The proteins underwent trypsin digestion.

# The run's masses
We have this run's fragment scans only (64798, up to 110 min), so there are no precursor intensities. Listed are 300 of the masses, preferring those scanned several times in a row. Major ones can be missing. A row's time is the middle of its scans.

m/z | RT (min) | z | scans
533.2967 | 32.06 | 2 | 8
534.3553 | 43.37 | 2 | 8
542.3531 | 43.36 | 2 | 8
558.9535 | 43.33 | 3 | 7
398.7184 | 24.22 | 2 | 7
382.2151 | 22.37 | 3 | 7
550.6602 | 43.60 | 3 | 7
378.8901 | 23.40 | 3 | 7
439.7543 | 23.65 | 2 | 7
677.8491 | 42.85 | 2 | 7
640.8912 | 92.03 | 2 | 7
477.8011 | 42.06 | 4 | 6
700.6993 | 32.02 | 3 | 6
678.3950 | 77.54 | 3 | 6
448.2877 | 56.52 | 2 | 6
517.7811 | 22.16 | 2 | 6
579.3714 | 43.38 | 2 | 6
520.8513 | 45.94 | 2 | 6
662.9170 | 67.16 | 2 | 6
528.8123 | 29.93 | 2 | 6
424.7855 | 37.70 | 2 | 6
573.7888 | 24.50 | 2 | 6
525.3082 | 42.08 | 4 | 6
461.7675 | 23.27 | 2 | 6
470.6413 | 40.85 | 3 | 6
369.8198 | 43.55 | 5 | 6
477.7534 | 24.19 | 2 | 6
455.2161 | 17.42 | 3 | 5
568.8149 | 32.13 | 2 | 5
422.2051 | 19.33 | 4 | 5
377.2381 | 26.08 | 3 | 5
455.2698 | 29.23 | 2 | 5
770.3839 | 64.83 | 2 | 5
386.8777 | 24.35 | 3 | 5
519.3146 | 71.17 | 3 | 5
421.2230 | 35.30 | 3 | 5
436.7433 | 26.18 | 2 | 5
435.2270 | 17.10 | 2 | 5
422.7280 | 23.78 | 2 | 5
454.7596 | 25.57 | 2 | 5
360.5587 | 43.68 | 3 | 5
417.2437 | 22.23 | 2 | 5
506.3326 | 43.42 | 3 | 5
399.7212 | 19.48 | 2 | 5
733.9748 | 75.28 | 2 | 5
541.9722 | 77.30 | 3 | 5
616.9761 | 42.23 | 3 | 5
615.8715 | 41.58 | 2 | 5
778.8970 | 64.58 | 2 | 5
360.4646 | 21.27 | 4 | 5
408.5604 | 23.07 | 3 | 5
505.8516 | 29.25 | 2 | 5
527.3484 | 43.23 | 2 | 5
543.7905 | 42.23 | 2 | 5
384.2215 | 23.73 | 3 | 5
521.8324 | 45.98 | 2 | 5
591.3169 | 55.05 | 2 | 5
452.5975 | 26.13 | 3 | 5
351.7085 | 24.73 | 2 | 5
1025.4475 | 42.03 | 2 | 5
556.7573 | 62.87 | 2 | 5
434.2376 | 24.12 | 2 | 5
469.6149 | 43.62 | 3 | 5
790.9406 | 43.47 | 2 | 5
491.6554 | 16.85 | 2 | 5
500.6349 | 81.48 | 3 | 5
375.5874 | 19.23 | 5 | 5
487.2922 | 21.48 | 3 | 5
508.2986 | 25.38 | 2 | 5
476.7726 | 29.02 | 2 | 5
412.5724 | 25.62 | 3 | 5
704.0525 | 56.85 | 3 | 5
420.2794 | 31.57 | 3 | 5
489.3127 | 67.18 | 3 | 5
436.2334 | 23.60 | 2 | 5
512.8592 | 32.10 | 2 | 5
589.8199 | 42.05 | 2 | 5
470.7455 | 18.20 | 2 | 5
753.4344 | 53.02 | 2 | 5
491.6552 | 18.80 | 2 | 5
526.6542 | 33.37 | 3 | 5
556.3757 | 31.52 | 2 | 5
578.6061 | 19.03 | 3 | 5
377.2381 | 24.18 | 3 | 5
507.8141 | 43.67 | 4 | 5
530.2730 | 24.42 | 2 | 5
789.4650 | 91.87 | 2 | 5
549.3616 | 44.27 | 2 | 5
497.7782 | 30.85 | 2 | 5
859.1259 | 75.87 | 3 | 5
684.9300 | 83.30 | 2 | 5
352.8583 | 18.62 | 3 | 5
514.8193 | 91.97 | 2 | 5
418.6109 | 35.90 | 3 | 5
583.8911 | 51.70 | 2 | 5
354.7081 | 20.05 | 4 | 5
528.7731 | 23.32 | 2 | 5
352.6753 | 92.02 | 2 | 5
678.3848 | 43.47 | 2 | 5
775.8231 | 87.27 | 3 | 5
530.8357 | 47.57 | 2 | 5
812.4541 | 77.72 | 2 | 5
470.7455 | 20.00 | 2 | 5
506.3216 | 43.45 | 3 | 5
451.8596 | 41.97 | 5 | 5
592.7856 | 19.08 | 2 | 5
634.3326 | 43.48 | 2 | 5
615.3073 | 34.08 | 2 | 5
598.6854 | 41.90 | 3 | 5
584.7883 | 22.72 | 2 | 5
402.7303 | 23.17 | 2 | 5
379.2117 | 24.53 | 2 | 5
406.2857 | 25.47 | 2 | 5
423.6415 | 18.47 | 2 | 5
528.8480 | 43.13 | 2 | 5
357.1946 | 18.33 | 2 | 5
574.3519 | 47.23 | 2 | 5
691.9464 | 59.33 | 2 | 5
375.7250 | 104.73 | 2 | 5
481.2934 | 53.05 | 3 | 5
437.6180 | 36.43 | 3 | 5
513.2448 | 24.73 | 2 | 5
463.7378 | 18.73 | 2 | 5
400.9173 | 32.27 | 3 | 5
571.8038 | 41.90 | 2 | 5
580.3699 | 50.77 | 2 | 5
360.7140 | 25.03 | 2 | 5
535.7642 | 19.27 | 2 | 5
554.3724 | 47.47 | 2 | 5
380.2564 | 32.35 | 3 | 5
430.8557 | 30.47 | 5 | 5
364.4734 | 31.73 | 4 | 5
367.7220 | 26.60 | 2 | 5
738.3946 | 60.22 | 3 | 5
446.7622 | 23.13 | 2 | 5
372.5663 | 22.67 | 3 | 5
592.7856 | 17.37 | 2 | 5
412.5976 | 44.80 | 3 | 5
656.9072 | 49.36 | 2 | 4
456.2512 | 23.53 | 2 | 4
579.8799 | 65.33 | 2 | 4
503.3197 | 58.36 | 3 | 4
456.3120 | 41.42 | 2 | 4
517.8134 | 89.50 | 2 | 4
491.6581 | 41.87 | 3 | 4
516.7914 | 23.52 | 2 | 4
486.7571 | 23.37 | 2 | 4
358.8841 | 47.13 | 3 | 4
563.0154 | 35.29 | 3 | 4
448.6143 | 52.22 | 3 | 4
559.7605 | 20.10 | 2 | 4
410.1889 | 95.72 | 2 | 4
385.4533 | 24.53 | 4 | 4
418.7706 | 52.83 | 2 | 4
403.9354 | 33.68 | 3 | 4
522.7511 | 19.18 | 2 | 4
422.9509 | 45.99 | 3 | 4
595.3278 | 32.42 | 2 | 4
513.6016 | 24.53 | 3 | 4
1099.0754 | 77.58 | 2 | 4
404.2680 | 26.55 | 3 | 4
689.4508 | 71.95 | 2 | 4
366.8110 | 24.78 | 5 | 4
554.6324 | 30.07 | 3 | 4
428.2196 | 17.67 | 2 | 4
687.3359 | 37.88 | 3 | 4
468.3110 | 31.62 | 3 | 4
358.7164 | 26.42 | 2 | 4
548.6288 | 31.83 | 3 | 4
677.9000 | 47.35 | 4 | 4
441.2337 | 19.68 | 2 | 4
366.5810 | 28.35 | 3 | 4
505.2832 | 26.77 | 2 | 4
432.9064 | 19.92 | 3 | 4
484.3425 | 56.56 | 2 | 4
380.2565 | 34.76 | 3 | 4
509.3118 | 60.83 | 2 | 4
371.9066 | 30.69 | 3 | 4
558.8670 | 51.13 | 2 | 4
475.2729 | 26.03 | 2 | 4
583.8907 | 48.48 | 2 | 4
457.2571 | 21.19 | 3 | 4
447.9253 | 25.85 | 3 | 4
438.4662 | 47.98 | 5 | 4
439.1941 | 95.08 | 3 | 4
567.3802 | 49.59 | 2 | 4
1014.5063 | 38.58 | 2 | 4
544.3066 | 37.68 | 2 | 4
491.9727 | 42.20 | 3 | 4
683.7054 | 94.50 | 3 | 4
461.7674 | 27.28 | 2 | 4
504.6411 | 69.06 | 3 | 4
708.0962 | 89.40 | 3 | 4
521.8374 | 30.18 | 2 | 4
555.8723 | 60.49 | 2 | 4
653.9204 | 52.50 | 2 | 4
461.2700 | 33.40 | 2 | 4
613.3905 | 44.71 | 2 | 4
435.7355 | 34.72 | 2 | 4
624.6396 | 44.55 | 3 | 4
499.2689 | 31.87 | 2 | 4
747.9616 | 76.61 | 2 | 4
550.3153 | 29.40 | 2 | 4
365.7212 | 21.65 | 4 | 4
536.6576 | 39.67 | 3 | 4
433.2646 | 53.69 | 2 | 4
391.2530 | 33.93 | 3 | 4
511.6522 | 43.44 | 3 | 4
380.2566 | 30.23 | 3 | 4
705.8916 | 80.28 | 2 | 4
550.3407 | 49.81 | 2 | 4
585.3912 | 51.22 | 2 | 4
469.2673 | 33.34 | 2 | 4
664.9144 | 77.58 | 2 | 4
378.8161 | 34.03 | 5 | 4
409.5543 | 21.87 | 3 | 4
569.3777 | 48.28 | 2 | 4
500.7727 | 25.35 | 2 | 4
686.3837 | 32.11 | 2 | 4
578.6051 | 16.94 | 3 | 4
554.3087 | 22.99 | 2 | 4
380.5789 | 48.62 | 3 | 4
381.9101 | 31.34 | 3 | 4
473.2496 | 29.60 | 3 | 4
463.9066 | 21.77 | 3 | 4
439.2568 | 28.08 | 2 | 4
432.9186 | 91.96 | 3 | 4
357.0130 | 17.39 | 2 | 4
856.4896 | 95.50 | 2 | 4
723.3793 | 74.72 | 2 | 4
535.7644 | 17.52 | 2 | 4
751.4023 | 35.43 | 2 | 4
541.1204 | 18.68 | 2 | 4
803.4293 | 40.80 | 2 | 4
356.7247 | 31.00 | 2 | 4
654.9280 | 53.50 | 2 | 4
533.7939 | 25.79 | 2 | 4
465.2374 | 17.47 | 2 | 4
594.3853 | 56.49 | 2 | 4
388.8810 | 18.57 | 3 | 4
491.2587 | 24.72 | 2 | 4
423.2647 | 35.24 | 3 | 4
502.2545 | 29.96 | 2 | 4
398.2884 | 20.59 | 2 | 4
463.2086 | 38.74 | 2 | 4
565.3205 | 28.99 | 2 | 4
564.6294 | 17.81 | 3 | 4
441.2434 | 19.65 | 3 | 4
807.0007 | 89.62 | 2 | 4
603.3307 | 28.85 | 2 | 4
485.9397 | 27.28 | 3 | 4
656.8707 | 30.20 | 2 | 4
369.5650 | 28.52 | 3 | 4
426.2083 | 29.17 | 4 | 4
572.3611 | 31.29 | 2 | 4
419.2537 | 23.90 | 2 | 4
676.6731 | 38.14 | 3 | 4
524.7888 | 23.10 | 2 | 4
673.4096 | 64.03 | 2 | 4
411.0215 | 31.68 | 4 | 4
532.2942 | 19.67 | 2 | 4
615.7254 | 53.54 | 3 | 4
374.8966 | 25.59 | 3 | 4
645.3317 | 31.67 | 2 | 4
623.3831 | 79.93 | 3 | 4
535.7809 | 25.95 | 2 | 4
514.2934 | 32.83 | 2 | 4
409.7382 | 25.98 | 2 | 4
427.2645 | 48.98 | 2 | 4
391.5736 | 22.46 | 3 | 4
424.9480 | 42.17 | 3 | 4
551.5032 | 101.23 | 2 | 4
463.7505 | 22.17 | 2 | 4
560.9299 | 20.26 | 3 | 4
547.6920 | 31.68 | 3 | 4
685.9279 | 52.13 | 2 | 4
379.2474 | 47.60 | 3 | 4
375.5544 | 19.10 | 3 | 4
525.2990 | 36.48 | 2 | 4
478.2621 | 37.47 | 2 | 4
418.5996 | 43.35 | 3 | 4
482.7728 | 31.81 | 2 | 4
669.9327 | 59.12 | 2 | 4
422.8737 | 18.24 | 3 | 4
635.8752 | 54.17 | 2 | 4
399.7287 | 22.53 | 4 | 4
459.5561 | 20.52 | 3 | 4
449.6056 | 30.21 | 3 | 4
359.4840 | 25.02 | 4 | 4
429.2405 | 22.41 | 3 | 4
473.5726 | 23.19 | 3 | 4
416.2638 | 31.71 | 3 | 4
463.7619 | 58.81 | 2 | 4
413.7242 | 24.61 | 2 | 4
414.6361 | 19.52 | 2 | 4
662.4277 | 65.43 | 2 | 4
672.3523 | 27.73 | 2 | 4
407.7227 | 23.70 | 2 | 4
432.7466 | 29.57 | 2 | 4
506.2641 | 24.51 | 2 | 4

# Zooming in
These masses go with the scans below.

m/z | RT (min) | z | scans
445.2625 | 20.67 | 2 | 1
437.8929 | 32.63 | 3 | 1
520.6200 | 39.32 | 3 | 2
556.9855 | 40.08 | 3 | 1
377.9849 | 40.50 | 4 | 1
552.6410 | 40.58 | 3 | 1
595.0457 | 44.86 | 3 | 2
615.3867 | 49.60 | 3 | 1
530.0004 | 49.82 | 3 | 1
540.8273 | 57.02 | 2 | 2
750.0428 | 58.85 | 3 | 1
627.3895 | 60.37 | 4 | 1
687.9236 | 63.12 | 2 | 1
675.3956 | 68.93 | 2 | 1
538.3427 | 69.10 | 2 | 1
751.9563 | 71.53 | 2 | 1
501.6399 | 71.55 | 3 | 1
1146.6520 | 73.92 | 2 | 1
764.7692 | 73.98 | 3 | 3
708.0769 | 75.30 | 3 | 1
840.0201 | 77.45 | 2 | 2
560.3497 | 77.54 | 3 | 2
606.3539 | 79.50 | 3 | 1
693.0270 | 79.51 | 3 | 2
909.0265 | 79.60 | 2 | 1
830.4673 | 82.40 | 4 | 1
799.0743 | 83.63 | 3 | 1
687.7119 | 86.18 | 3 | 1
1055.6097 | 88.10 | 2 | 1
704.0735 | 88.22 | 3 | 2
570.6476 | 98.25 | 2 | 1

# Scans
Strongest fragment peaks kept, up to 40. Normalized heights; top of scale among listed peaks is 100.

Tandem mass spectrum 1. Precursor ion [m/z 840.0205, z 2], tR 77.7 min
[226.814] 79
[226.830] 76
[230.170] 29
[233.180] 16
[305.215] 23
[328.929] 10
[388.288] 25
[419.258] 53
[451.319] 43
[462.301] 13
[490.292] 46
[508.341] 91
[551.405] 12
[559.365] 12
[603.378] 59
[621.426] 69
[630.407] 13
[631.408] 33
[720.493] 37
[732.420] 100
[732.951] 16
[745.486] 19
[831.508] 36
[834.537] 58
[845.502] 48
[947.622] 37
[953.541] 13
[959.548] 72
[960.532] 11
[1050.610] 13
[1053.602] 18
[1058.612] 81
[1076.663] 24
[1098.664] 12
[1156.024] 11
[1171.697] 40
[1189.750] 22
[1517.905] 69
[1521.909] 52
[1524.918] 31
Match: (tmtpro)-NALEINVLGK(tmtpro) (confidence 0.99)
Explained peaks: 451.319 = y1, 508.341 = y2, 621.426 = y3, 720.493 = y4, 834.537 = y5, 947.622 = y6, 1076.663 = y7, 1189.750 = y8, 419.258 = b1, 490.292 = b2, 603.378 = b3, 732.420 = b4, 845.502 = b5, 959.548 = b6, 1058.612 = b7, 1171.697 = b8, 462.301 = a2, 831.508 = precursor-NH3++, 305.215 = cleaved tag

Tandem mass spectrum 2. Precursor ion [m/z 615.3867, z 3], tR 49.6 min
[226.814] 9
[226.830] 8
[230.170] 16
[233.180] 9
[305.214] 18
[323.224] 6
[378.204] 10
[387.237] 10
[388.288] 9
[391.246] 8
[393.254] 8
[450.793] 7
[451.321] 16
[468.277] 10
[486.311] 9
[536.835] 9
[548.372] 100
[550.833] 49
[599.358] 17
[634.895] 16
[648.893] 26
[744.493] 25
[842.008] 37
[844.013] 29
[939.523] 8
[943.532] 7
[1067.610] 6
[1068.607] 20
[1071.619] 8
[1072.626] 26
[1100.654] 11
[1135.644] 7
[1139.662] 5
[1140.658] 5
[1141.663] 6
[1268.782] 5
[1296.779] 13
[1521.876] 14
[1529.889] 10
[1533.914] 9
Match: (tmtpro)-YK(tmtpro)AEPVPK(tmtpro) (confidence 0.99)
Explained peaks: 451.321 = y1, 548.372 = y2, 744.493 = y4, 468.277 = b1, 450.793 = b2++, 486.311 = b3++, 1100.654 = b4, 550.833 = b4++, 599.358 = b5++, 1296.779 = b6, 648.893 = b6++, 1268.782 = a6, 305.214 = cleaved tag

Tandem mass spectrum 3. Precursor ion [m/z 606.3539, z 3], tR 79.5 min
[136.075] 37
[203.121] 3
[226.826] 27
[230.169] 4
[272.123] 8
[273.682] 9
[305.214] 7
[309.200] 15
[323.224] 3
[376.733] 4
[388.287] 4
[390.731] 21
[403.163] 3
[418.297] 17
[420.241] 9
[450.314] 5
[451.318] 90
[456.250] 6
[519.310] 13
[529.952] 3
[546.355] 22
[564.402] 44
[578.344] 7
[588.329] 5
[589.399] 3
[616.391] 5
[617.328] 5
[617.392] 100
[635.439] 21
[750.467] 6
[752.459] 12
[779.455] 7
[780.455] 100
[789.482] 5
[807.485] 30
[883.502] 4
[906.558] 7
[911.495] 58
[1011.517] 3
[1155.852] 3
Match: (tmtpro)-LQAYMVGDALK(tmtpro) (confidence 0.99)
Explained peaks: 451.318 = y1, 564.402 = y2, 635.439 = y3, 750.467 = y4, 807.485 = y5, 906.558 = y6, 418.297 = b1, 546.355 = b2, 617.392 = b3, 780.455 = b4, 911.495 = b5, 789.482 = y5-H2O, 589.399 = a3, 752.459 = a4, 883.502 = a5, 272.123 = int VGD, 403.163 = int MVGD, 136.075 = imm. Y, 305.214 = cleaved tag

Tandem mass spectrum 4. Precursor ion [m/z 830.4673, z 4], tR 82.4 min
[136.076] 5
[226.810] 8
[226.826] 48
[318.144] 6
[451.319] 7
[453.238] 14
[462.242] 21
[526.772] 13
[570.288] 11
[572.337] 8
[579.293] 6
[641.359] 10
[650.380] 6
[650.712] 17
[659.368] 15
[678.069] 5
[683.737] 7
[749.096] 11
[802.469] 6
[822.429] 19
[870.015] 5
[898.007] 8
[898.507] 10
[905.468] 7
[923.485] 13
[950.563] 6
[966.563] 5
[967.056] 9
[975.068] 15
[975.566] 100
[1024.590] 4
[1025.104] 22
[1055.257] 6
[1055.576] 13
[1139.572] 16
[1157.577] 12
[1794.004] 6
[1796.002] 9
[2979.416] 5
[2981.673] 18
Match: (tmtpro)-D(-h2o)GISYTFSIVPNALGK(tmtpro)DDEVRK(tmtpro) (confidence 0.35)
Explained peaks: 451.319 = y1, 950.563 = y5, 870.015 = y10++, 975.566 = y12++, 650.712 = y12+++, 1025.104 = y13++, 683.737 = y13+++, 572.337 = b3, 659.368 = b4, 822.429 = b5, 923.485 = b6, 1157.577 = b8, 966.563 = y12-H2O++, 967.056 = y12-NH3++, 641.359 = b4-H2O, 905.468 = b6-H2O, 1139.572 = b8-H2O, 136.076 = imm. Y

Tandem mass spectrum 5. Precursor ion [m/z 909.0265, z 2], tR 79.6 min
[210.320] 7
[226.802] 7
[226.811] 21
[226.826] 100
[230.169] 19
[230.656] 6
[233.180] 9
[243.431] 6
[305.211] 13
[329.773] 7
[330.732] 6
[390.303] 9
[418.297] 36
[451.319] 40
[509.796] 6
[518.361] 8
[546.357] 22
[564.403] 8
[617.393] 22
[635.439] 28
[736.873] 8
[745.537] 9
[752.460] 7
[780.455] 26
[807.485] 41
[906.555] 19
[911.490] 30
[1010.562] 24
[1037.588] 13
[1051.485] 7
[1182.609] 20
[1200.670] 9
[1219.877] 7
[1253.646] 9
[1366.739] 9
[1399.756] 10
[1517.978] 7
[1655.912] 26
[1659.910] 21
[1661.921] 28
The same neutral mass as scan 3, at another charge and at about the same time. Shared peaks include scan 3's b3, b4, b5, y1, y2, y3, y5 and y6.
Match: (tmtpro)-LQAYMVGDALK(tmtpro) (confidence 0.99)
Explained peaks: 451.319 = y1, 564.403 = y2, 635.439 = y3, 807.485 = y5, 906.555 = y6, 1037.588 = y7, 1200.670 = y8, 1399.756 = y10, 418.297 = b1, 546.357 = b2, 617.393 = b3, 780.455 = b4, 911.490 = b5, 1010.562 = b6, 1182.609 = b8, 1253.646 = b9, 1366.739 = b10, 390.303 = a1, 518.361 = a2, 752.460 = a4, 305.211 = cleaved tag

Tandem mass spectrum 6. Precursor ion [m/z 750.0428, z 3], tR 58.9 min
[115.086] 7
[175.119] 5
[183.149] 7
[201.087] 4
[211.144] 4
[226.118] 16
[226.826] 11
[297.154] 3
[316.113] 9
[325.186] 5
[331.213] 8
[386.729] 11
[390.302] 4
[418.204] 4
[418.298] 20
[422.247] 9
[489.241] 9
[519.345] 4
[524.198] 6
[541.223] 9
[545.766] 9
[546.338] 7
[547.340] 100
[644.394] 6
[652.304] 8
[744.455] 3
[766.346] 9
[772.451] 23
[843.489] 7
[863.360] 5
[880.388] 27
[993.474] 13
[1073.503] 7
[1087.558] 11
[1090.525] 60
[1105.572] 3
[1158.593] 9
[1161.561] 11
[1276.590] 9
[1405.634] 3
Match: (tmtpro)-LEPQAEDAPLNNYANER (confidence 0.99)
Explained peaks: 175.119 = y1, 418.204 = y3, 489.241 = y4, 652.304 = y5, 766.346 = y6, 880.388 = y7, 993.474 = y8, 1090.525 = y9, 545.766 = y9++, 1161.561 = y10, 1276.590 = y11, 1405.634 = y12, 418.298 = b1, 547.340 = b2, 644.394 = b3, 772.451 = b4, 843.489 = b5, 1087.558 = b7, 1158.593 = b8, 863.360 = y7-NH3, 1073.503 = y9-NH3, 390.302 = a1, 519.345 = a2, 744.455 = a4, 183.149 = int PL-CO, 201.087 = int AE, 211.144 = int PL, 226.118 = int PQ, 297.154 = int PQA, 316.113 = int AED, 325.186 = int PLN, 541.223 = int PQAED

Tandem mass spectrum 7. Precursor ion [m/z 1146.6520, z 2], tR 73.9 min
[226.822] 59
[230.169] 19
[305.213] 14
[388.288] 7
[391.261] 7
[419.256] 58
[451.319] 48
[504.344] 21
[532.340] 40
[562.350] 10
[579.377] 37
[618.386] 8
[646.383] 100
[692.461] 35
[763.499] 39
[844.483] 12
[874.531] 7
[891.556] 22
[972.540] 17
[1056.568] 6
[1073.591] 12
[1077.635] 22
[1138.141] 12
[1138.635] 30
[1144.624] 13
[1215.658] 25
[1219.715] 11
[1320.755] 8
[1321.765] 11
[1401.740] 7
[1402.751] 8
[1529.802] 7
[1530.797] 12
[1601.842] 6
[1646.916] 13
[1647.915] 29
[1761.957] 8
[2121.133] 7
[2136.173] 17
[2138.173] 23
Match: (tmtpro)-NINPTQTAAWQALQK(tmtpro) (confidence 0.99)
Explained peaks: 451.319 = y1, 579.377 = y2, 692.461 = y3, 763.499 = y4, 891.556 = y5, 1077.635 = y6, 1219.715 = y8, 1320.755 = y9, 1646.916 = y12, 419.256 = b1, 532.340 = b2, 646.383 = b3, 844.483 = b5, 972.540 = b6, 1073.591 = b7, 1144.624 = b8, 1215.658 = b9, 1401.740 = b10, 1529.802 = b11, 562.350 = y2-NH3, 874.531 = y5-NH3, 1056.568 = b7-NH3, 391.261 = a1, 504.344 = a2, 618.386 = a3, 1138.141 = precursor-NH3++, 305.213 = cleaved tag, 1138.635 = precursor-NH3++ iso1, 1321.765 = y9 iso1, 1402.751 = b10 iso1, 1530.797 = b11 iso1

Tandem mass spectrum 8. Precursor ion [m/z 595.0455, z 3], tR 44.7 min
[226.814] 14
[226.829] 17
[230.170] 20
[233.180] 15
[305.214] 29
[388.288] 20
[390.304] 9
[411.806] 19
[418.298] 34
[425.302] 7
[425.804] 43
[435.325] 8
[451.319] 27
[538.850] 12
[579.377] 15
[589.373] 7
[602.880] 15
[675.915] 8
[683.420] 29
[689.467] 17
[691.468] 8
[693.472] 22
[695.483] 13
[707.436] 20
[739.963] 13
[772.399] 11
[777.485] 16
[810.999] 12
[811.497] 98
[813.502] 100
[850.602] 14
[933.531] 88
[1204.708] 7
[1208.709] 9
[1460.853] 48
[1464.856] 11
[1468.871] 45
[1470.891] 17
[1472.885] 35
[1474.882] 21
Match: (tmtpro)-LK(tmtpro)PEQQK(tmtpro) (confidence 0.99)
Explained peaks: 451.319 = y1, 579.377 = y2, 707.436 = y3, 933.531 = y5, 683.420 = y6++, 418.298 = b1, 850.602 = b2, 425.804 = b2++, 538.850 = b4++, 602.880 = b5++, 390.304 = a1, 589.373 = precursor-NH3+++, 305.214 = cleaved tag

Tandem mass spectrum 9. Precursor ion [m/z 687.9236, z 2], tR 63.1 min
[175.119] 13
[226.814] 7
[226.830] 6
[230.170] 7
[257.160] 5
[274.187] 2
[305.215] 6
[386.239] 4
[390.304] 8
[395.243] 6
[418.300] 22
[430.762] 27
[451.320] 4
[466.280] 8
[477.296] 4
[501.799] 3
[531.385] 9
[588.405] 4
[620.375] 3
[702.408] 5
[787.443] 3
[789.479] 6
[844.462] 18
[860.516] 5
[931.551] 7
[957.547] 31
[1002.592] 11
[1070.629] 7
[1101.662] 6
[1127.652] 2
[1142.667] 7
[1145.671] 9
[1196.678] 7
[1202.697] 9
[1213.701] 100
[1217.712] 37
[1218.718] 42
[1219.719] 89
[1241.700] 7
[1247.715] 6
Match: (tmtpro)-LLGSNAAAVVR (confidence 0.99)
Explained peaks: 175.119 = y1, 274.187 = y2, 787.443 = y8, 844.462 = y9, 957.547 = y10, 418.300 = b1, 531.385 = b2, 588.405 = b3, 789.479 = b5, 860.516 = b6, 931.551 = b7, 1002.592 = b8, 1101.662 = b9, 257.160 = y2-NH3, 390.304 = a1, 305.215 = cleaved tag

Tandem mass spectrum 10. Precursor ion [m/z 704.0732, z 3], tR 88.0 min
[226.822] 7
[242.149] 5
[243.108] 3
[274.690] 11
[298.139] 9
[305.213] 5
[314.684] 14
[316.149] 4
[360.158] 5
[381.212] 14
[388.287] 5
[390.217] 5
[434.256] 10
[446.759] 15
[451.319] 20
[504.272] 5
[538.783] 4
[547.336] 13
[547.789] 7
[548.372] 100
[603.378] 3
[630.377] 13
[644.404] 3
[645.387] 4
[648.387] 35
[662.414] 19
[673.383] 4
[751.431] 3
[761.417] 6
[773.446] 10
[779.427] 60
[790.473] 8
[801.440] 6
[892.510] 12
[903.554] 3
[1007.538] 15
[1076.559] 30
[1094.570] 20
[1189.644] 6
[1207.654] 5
Match: (tmtpro)-EITMLDSLLQNPK(tmtpro) (confidence 0.99)
Explained peaks: 451.319 = y1, 548.372 = y2, 274.690 = y2++, 662.414 = y3, 790.473 = y4, 903.554 = y5, 434.256 = b1, 547.336 = b2, 648.387 = b3, 779.427 = b4, 892.510 = b5, 1007.538 = b6, 1094.570 = b7, 1207.654 = b8, 644.404 = y3-H2O, 645.387 = y3-NH3, 773.446 = y4-NH3, 630.377 = b3-H2O, 761.417 = b4-H2O, 1076.559 = b7-H2O, 1189.644 = b8-H2O, 751.431 = a4, 242.149 = int LQ, 243.108 = int QN, 298.139 = int LDS-H2O, 316.149 = int LDS, 360.158 = int MLD, 305.213 = cleaved tag

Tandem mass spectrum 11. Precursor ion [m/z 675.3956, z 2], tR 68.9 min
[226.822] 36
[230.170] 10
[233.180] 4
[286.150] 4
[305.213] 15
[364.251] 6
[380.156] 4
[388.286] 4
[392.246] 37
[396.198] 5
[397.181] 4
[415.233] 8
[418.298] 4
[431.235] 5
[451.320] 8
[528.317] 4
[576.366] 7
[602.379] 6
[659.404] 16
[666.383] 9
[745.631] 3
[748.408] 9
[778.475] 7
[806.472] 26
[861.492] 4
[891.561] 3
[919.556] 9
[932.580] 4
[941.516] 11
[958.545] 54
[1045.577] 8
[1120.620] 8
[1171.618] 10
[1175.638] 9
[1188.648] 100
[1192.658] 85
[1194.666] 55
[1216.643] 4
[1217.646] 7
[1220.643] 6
Match: (tmtpro)-SPLGFIQQR (confidence 0.99)
Explained peaks: 431.235 = y3, 748.408 = y6, 861.492 = y7, 958.545 = y8, 392.246 = b1, 602.379 = b3, 659.404 = b4, 806.472 = b5, 919.556 = b6, 286.150 = y2-NH3, 941.516 = y8-NH3, 364.251 = a1, 778.475 = a5, 891.561 = a6, 666.383 = precursor-H2O++, 415.233 = int PLGF, 528.317 = int PLGFI, 305.213 = cleaved tag

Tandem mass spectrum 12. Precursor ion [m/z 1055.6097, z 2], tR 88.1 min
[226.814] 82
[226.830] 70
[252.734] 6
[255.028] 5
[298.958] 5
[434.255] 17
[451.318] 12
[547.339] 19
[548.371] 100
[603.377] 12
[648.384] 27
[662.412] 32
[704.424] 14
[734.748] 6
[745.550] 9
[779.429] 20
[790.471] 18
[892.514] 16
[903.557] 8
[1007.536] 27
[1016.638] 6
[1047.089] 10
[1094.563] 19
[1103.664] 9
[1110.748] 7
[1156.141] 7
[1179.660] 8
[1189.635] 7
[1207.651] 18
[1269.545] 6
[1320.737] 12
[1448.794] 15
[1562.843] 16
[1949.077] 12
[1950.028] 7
The same neutral mass as scan 10, at another charge and at about the same time. The peaks in common include that scan's b6, b7, b8, y1, y2, y3, y4 and y5.
Match: (tmtpro)-EITMLDSLLQNPK(tmtpro) (confidence 0.99)
Explained peaks: 451.318 = y1, 548.371 = y2, 662.412 = y3, 790.471 = y4, 903.557 = y5, 1016.638 = y6, 1103.664 = y7, 434.255 = b1, 547.339 = b2, 648.384 = b3, 779.429 = b4, 892.514 = b5, 1007.536 = b6, 1094.563 = b7, 1207.651 = b8, 1320.737 = b9, 1448.794 = b10, 1562.843 = b11, 1189.635 = b8-H2O, 1179.660 = a8, 1047.089 = precursor-NH3++

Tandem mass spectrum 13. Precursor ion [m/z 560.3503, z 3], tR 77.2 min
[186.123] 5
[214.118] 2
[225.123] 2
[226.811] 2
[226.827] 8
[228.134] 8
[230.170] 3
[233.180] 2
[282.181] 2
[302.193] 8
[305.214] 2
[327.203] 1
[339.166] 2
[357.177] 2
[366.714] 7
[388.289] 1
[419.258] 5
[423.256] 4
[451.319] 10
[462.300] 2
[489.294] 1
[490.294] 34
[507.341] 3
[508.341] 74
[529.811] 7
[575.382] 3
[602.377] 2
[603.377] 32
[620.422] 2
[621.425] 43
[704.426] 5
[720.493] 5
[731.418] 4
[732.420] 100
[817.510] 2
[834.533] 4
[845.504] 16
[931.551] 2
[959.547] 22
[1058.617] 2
Same neutral mass as scan 1, in a different charge state and at about the same time. The peaks in common include that scan's b5, b6, b7, y1, y2, y3, y4 and y5.
Match: (tmtpro)-NALEINVLGK(tmtpro) (confidence 0.99)
Explained peaks: 451.319 = y1, 508.341 = y2, 621.425 = y3, 720.493 = y4, 834.533 = y5, 419.258 = b1, 490.294 = b2, 603.377 = b3, 732.420 = b4, 845.504 = b5, 959.547 = b6, 1058.617 = b7, 817.510 = y5-NH3, 462.300 = a2, 575.382 = a3, 704.426 = a4, 931.551 = a6, 186.123 = int NV-CO, 214.118 = int NV, 228.134 = int IN, 327.203 = int INV, 339.166 = int EIN-H2O, 357.177 = int EIN, 305.214 = cleaved tag

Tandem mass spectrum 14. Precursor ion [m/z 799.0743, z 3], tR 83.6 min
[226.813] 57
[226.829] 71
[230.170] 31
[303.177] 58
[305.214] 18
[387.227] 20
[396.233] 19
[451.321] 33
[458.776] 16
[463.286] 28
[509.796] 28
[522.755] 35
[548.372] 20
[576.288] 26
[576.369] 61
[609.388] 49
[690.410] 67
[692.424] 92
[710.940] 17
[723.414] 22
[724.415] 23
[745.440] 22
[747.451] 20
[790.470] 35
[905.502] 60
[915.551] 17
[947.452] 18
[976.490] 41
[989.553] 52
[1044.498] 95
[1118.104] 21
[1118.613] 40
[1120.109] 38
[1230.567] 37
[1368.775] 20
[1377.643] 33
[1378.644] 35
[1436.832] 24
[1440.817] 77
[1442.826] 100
Match: (tmtpro)-SALNTNIFGEPGWQGTGWR (confidence 0.99)
Explained peaks: 576.288 = y5, 947.452 = y8, 1044.498 = y9, 522.755 = y9++, 1230.567 = y11, 1377.643 = y12, 463.286 = b2, 576.369 = b3, 690.410 = b4, 905.502 = b6, 548.372 = a3, 305.214 = cleaved tag, 1378.644 = y12 iso1

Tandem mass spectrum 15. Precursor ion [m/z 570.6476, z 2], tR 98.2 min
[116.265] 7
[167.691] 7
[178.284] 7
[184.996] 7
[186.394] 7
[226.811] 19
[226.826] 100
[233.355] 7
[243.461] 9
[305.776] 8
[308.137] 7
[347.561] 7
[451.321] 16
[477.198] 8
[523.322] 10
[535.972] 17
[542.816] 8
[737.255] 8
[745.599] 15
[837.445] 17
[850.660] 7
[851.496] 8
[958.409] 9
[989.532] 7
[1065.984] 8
Match: unassigned

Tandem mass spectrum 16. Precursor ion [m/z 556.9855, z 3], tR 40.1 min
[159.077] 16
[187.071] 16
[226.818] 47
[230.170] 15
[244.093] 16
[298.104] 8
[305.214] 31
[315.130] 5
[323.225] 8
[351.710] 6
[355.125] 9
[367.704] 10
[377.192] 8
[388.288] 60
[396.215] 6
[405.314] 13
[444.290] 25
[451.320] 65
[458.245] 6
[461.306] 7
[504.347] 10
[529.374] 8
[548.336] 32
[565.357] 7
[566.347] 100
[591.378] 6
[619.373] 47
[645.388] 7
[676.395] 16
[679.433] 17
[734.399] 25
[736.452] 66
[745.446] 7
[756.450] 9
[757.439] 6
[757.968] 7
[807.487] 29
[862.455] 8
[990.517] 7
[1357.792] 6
Match: DAK(tmtpro)DQAGIDK(tmtpro) (confidence 0.99)
Explained peaks: 451.320 = y1, 566.347 = y2, 679.433 = y3, 736.452 = y4, 807.487 = y5, 187.071 = b2, 619.373 = b3, 734.399 = b4, 367.704 = b4++, 862.455 = b5, 990.517 = b7, 548.336 = y2-H2O, 458.245 = b6-H2O++, 159.077 = a2, 591.378 = a3, 244.093 = int DQ, 315.130 = int DQA, 504.347 = int AK(tmtpro), 676.395 = int K(tmtpro)DQ, 305.214 = cleaved tag

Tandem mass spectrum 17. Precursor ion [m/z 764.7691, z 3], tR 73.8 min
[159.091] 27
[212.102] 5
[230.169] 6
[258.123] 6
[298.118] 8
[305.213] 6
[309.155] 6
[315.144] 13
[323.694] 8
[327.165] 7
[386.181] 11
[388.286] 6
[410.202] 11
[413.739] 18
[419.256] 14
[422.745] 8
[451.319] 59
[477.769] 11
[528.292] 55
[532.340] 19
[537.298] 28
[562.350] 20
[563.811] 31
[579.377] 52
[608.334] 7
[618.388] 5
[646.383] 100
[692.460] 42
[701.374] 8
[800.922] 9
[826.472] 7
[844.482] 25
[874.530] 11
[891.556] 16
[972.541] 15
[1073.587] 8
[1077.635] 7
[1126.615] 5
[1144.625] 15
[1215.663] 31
Same neutral mass as scan 7, in a different charge state and at about the same time. Shared peaks include that scan's b7, b8, b9, y1, y2, y3, y5 and y6.
Match: (tmtpro)-NINPTQTAAWQALQK(tmtpro) (confidence 0.99)
Explained peaks: 451.319 = y1, 579.377 = y2, 692.460 = y3, 891.556 = y5, 1077.635 = y6, 419.256 = b1, 532.340 = b2, 646.383 = b3, 844.482 = b5, 972.541 = b6, 1073.587 = b7, 1144.625 = b8, 1215.663 = b9, 562.350 = y2-NH3, 874.530 = y5-NH3, 826.472 = b5-H2O, 1126.615 = b8-H2O, 618.388 = a3, 212.102 = int NP, 258.123 = int AW, 309.155 = int PTQ-H2O, 315.144 = int WQ, 327.165 = int PTQ, 386.181 = int AWQ, 159.091 = imm. W, 305.213 = cleaved tag

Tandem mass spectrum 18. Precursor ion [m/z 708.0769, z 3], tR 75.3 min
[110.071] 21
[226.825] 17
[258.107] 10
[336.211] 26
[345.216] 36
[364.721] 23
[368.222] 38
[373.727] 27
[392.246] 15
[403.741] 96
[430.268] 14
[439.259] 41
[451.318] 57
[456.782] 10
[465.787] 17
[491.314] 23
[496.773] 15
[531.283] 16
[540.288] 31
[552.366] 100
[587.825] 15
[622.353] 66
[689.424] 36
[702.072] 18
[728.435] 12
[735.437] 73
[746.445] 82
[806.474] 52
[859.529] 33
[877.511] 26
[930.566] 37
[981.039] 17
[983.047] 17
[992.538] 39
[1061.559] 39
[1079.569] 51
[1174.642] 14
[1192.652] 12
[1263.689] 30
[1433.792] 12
Match: (tmtpro)-SVMLAADSIALGHTK(tmtpro) (confidence 0.99)
Explained peaks: 451.318 = y1, 552.366 = y2, 689.424 = y3, 345.216 = y3++, 746.445 = y4, 373.727 = y4++, 859.529 = y5, 430.268 = y5++, 930.566 = y6, 465.787 = y6++, 392.246 = b1, 491.314 = b2, 622.353 = b3, 735.437 = b4, 806.474 = b5, 877.511 = b6, 992.538 = b7, 1079.569 = b8, 1192.652 = b9, 1263.689 = b10, 1433.792 = b12, 336.211 = y3-H2O++, 728.435 = y4-H2O, 364.721 = y4-H2O++, 456.782 = y6-H2O++, 1061.559 = b8-H2O, 1174.642 = b9-H2O, 702.072 = precursor-H2O+++, 258.107 = int AAD, 110.071 = imm. H

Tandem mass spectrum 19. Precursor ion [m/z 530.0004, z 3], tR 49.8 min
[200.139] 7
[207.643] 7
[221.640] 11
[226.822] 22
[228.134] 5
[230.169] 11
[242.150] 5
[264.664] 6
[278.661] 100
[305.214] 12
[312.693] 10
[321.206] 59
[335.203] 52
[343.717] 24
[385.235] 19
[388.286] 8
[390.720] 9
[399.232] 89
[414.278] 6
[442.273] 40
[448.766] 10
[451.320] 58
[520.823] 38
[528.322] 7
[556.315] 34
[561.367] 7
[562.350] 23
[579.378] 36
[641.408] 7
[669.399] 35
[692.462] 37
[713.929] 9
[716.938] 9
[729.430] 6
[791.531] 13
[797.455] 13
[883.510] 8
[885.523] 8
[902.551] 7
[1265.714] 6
Match: (tmtpro)-HNIQVLQK(tmtpro) (confidence 0.99)
Explained peaks: 451.320 = y1, 579.378 = y2, 692.462 = y3, 791.531 = y4, 442.273 = b1, 221.640 = b1++, 556.315 = b2, 278.661 = b2++, 669.399 = b3, 335.203 = b3++, 797.455 = b4, 399.232 = b4++, 448.766 = b5++, 561.367 = y2-H2O, 562.350 = y2-NH3, 390.720 = b4-NH3++, 414.278 = a1, 528.322 = a2, 641.408 = a3, 200.139 = int NI-CO, 228.134 = int NI, 242.150 = int IQ, 305.214 = cleaved tag

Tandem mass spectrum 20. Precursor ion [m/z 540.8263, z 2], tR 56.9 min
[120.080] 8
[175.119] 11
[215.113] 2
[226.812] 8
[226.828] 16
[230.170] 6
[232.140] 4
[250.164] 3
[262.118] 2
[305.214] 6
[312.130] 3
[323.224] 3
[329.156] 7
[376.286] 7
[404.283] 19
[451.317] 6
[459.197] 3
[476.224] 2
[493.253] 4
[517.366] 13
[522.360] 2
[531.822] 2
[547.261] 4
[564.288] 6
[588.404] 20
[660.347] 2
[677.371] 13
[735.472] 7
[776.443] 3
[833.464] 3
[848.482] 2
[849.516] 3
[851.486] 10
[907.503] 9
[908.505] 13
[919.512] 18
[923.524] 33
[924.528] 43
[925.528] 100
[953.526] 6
Match: (tmtpro)-VIAFNGR (confidence 0.99)
Explained peaks: 175.119 = y1, 232.140 = y2, 493.253 = y4, 564.288 = y5, 677.371 = y6, 404.283 = b1, 517.366 = b2, 588.404 = b3, 735.472 = b4, 849.516 = b5, 215.113 = y2-NH3, 329.156 = y3-NH3, 476.224 = y4-NH3, 547.261 = y5-NH3, 660.347 = y6-NH3, 376.286 = a1, 531.822 = precursor-H2O++, 120.080 = imm. F, 305.214 = cleaved tag

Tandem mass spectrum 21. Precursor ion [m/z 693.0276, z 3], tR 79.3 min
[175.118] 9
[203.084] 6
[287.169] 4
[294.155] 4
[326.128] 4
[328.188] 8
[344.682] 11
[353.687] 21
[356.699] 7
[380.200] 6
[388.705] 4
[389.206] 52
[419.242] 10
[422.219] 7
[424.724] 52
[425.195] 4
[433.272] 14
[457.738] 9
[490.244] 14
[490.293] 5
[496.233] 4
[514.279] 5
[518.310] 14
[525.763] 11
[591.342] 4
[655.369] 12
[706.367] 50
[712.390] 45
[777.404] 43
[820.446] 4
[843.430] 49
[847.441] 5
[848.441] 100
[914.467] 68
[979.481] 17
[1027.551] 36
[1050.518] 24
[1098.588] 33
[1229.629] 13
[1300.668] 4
Match: (tmtpro)-QGTDAAMALAMGHVMLR (confidence 0.99)
Explained peaks: 175.118 = y1, 419.242 = y3, 518.310 = y4, 655.369 = y5, 328.188 = y5++, 712.390 = y6, 356.699 = y6++, 843.430 = y7, 422.219 = y7++, 914.467 = y8, 457.738 = y8++, 1027.551 = y9, 514.279 = y9++, 1098.588 = y10, 1229.629 = y11, 1300.668 = y12, 433.272 = b1, 490.293 = b2, 591.342 = b3, 706.367 = b4, 777.404 = b5, 848.441 = b6, 979.481 = b7, 1050.518 = b8, 820.446 = a6, 203.084 = int AM, 294.155 = int GHV, 326.128 = int MGH, 425.195 = int MGHV

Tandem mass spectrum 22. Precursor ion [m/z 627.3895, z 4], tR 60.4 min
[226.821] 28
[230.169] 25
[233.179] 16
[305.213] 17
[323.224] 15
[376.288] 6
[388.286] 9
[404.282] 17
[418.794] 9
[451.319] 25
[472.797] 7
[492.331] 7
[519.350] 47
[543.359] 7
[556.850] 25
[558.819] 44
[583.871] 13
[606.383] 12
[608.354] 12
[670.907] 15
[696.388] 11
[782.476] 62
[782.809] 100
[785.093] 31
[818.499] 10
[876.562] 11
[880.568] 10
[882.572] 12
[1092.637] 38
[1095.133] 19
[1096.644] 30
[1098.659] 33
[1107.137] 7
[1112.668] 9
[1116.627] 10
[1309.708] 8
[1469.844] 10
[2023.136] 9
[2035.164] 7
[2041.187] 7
Match: (tmtpro)-VK(tmtpro)FEVEEPGK(tmtpro)K(tmtpro) (confidence 0.99)
Explained peaks: 451.319 = y1, 519.350 = y4++, 583.871 = y5++, 404.282 = b1, 418.794 = b2++, 492.331 = b3++, 556.850 = b4++, 606.383 = b5++, 670.907 = b6++, 1469.844 = b7, 376.288 = a1, 305.213 = cleaved tag

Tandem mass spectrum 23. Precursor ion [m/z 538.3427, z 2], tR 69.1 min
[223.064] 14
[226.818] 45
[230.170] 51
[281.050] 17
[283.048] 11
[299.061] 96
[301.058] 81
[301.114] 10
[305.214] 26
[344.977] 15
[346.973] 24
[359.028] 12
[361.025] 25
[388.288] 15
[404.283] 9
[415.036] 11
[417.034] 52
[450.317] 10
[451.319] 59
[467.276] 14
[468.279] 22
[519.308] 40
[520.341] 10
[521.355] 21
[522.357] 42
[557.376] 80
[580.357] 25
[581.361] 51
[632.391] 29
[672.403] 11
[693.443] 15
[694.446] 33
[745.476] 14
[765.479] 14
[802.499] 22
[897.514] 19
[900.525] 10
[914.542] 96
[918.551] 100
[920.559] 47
Match: (tmtpro)-VDLLGVR (confidence 0.95)
Explained peaks: 557.376 = y5, 672.403 = y6, 404.283 = b1, 519.308 = b2, 632.391 = b3, 745.476 = b4, 802.499 = b5, 305.214 = cleaved tag

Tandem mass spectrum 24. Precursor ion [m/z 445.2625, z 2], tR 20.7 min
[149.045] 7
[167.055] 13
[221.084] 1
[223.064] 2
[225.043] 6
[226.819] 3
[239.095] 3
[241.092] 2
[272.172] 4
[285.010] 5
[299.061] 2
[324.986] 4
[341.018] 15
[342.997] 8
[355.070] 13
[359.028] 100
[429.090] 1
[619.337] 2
Match: unknown

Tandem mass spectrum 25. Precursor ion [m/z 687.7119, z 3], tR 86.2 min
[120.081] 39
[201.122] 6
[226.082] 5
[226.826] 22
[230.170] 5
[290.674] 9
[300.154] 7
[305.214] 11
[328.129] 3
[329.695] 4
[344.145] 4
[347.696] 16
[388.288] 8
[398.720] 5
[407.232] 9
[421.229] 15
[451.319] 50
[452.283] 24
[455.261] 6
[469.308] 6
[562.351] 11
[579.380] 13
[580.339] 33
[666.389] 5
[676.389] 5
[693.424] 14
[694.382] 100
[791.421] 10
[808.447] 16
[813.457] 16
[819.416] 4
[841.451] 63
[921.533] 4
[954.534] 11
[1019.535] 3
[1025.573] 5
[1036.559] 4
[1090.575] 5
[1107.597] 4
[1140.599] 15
Match: (tmtpro)-FQNFIADLDNQK(tmtpro) (confidence 0.99)
Explained peaks: 451.319 = y1, 579.380 = y2, 693.424 = y3, 808.447 = y4, 921.533 = y5, 1036.559 = y6, 1107.597 = y7, 452.283 = b1, 580.339 = b2, 694.382 = b3, 841.451 = b4, 954.534 = b5, 1025.573 = b6, 1140.599 = b7, 562.351 = y2-NH3, 676.389 = y3-NH3, 791.421 = y4-NH3, 1019.535 = y6-NH3, 1090.575 = y7-NH3, 666.389 = a3, 813.457 = a4, 300.154 = int IAD, 344.145 = int DLD, 120.081 = imm. F, 305.214 = cleaved tag

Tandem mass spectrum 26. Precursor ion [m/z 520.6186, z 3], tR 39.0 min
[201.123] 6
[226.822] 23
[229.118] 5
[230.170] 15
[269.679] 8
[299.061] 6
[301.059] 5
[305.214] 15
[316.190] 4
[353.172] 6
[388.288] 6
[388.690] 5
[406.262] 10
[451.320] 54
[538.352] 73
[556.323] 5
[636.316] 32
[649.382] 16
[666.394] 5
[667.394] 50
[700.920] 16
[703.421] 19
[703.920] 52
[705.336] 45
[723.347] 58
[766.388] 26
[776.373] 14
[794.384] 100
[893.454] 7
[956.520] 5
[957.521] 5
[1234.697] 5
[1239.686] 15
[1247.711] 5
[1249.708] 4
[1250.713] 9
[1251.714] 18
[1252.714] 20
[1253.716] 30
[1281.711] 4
Match: (tmtpro)-TDDSAVESK(tmtpro) (confidence 0.99)
Explained peaks: 451.320 = y1, 538.352 = y2, 269.679 = y2++, 667.394 = y3, 406.262 = b1, 636.316 = b3, 723.347 = b4, 794.384 = b5, 893.454 = b6, 649.382 = y3-H2O, 705.336 = b4-H2O, 776.373 = b5-H2O, 766.388 = a5, 201.123 = int VE-CO, 229.118 = int VE, 305.214 = cleaved tag

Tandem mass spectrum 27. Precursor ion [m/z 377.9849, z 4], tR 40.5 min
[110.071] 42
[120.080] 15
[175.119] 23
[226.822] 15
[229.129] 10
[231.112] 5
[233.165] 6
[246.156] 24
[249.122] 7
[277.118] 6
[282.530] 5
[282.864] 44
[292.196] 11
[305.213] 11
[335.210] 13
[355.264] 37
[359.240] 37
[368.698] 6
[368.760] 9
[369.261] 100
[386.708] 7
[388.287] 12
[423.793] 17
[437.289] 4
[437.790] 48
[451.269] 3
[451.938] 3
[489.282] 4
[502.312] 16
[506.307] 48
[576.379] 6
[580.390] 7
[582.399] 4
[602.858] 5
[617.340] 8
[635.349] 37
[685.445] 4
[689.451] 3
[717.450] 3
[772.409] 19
Match: (tmtpro)-K(tmtpro)HEFLAR (confidence 0.99)
Explained peaks: 175.119 = y1, 246.156 = y2, 359.240 = y3, 506.307 = y4, 635.349 = y5, 772.409 = y6, 386.708 = y6++, 369.261 = b1++, 437.790 = b2++, 292.196 = b2+++, 502.312 = b3++, 335.210 = b3+++, 229.129 = y2-NH3, 489.282 = y4-NH3, 617.340 = y5-H2O, 249.122 = int EF-CO, 277.118 = int EF, 110.071 = imm. H, 120.080 = imm. F, 305.213 = cleaved tag

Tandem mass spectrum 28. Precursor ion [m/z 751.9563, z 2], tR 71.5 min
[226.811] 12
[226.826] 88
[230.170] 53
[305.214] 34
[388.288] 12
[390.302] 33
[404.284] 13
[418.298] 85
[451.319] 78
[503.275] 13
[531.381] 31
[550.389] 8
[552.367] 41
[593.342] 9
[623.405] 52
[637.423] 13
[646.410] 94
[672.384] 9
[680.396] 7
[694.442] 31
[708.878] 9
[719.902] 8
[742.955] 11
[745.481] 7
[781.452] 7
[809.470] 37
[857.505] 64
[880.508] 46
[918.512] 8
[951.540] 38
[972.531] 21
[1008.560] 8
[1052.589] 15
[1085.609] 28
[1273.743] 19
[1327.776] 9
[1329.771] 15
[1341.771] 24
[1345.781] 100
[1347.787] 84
Match: (tmtpro)-LLDYAATK(tmtpro) (confidence 0.99)
Explained peaks: 451.319 = y1, 552.367 = y2, 623.405 = y3, 694.442 = y4, 857.505 = y5, 972.531 = y6, 1085.609 = y7, 418.298 = b1, 531.381 = b2, 646.410 = b3, 809.470 = b4, 880.508 = b5, 951.540 = b6, 1052.589 = b7, 390.302 = a1, 742.955 = precursor-H2O++, 305.214 = cleaved tag

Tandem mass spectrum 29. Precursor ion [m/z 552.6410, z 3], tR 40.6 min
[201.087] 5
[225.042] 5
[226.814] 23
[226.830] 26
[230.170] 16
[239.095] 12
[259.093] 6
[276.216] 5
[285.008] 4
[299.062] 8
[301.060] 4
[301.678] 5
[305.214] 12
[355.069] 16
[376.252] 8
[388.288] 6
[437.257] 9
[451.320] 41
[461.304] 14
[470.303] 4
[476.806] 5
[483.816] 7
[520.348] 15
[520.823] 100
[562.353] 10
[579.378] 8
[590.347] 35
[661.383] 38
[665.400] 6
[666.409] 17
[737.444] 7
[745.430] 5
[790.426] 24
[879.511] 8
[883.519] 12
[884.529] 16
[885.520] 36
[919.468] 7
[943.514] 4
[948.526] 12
Match: (tmtpro)-GVEAEEASQK(tmtpro) (confidence 0.99)
Explained peaks: 451.320 = y1, 579.378 = y2, 666.409 = y3, 737.444 = y4, 461.304 = b2, 590.347 = b3, 661.383 = b4, 790.426 = b5, 919.468 = b6, 562.353 = a3, 305.214 = cleaved tag

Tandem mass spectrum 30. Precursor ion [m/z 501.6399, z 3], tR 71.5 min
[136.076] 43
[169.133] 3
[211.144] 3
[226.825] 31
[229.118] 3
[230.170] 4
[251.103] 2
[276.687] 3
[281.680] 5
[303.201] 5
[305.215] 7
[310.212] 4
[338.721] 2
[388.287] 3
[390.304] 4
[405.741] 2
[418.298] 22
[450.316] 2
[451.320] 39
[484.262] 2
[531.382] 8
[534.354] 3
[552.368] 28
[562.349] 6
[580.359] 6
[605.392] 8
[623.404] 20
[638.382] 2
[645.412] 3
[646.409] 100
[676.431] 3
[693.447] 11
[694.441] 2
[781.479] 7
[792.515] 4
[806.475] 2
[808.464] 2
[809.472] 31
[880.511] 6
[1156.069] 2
The same neutral mass as scan 28, at another charge and at about the same time. Recurring here: scan 28's b2, b3, b4, b5, y1, y2, y3 and y4.
Match: (tmtpro)-LLDYAATK(tmtpro) (confidence 0.99)
Explained peaks: 451.320 = y1, 552.368 = y2, 276.687 = y2++, 623.404 = y3, 694.441 = y4, 418.298 = b1, 531.382 = b2, 646.409 = b3, 809.472 = b4, 880.511 = b5, 534.354 = y2-H2O, 605.392 = y3-H2O, 303.201 = y3-H2O++, 676.431 = y4-H2O, 338.721 = y4-H2O++, 390.304 = a1, 781.479 = a4, 229.118 = int LD, 136.076 = imm. Y, 305.215 = cleaved tag

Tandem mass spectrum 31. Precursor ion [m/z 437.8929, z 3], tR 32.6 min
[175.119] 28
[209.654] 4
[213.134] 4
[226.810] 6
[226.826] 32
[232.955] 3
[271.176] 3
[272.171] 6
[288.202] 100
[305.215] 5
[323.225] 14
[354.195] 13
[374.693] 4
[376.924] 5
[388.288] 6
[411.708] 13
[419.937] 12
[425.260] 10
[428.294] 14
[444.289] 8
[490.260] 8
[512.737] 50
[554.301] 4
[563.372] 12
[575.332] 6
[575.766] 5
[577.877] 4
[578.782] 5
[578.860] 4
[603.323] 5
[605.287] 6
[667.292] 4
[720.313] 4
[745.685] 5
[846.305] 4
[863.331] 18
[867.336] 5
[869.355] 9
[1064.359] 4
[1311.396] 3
Match: (tmtpro)-RMDDSDIR (confidence 0.90)
Explained peaks: 175.119 = y1, 288.202 = y2, 490.260 = y4, 605.287 = y5, 720.313 = y6, 354.195 = b3++, 411.708 = b4++, 512.737 = b6++, 271.176 = y2-NH3, 575.332 = b2-NH3, 305.215 = cleaved tag

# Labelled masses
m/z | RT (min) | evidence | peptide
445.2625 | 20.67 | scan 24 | unlabelled
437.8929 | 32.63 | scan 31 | (tmtpro)-RMDDSDIR
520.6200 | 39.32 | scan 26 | (tmtpro)-TDDSAVESK(tmtpro)
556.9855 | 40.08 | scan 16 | DAK(tmtpro)DQAGIDK(tmtpro)
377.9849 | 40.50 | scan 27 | (tmtpro)-K(tmtpro)HEFLAR
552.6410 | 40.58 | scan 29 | (tmtpro)-GVEAEEASQK(tmtpro)
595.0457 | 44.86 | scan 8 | (tmtpro)-LK(tmtpro)PEQQK(tmtpro)
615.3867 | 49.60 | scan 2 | (tmtpro)-YK(tmtpro)AEPVPK(tmtpro)
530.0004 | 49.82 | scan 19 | (tmtpro)-HNIQVLQK(tmtpro)
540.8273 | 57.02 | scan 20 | (tmtpro)-VIAFNGR
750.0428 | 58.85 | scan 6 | (tmtpro)-LEPQAEDAPLNNYANER
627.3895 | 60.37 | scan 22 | (tmtpro)-VK(tmtpro)FEVEEPGK(tmtpro)K(tmtpro)
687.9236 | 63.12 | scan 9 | (tmtpro)-LLGSNAAAVVR
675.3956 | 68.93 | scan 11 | (tmtpro)-SPLGFIQQR
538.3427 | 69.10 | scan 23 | (tmtpro)-VDLLGVR
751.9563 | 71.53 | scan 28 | (tmtpro)-LLDYAATK(tmtpro)
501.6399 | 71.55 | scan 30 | (tmtpro)-LLDYAATK(tmtpro)
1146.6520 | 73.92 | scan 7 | (tmtpro)-NINPTQTAAWQALQK(tmtpro)
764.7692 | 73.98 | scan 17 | (tmtpro)-NINPTQTAAWQALQK(tmtpro)
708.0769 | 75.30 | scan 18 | (tmtpro)-SVMLAADSIALGHTK(tmtpro)
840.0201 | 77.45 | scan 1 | (tmtpro)-NALEINVLGK(tmtpro)
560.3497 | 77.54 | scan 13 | (tmtpro)-NALEINVLGK(tmtpro)
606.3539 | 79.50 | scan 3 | (tmtpro)-LQAYMVGDALK(tmtpro)
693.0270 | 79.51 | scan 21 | (tmtpro)-QGTDAAMALAMGHVMLR
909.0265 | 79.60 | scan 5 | (tmtpro)-LQAYMVGDALK(tmtpro)
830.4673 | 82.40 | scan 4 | (tmtpro)-D(-h2o)GISYTFSIVPNALGK(tmtpro)DDEVRK(tmtpro) (only a guess)
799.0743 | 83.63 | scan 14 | (tmtpro)-SALNTNIFGEPGWQGTGWR
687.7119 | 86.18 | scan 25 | (tmtpro)-FQNFIADLDNQK(tmtpro)
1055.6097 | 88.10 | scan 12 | (tmtpro)-EITMLDSLLQNPK(tmtpro)
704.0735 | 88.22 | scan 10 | (tmtpro)-EITMLDSLLQNPK(tmtpro)
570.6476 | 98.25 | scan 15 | unlabelled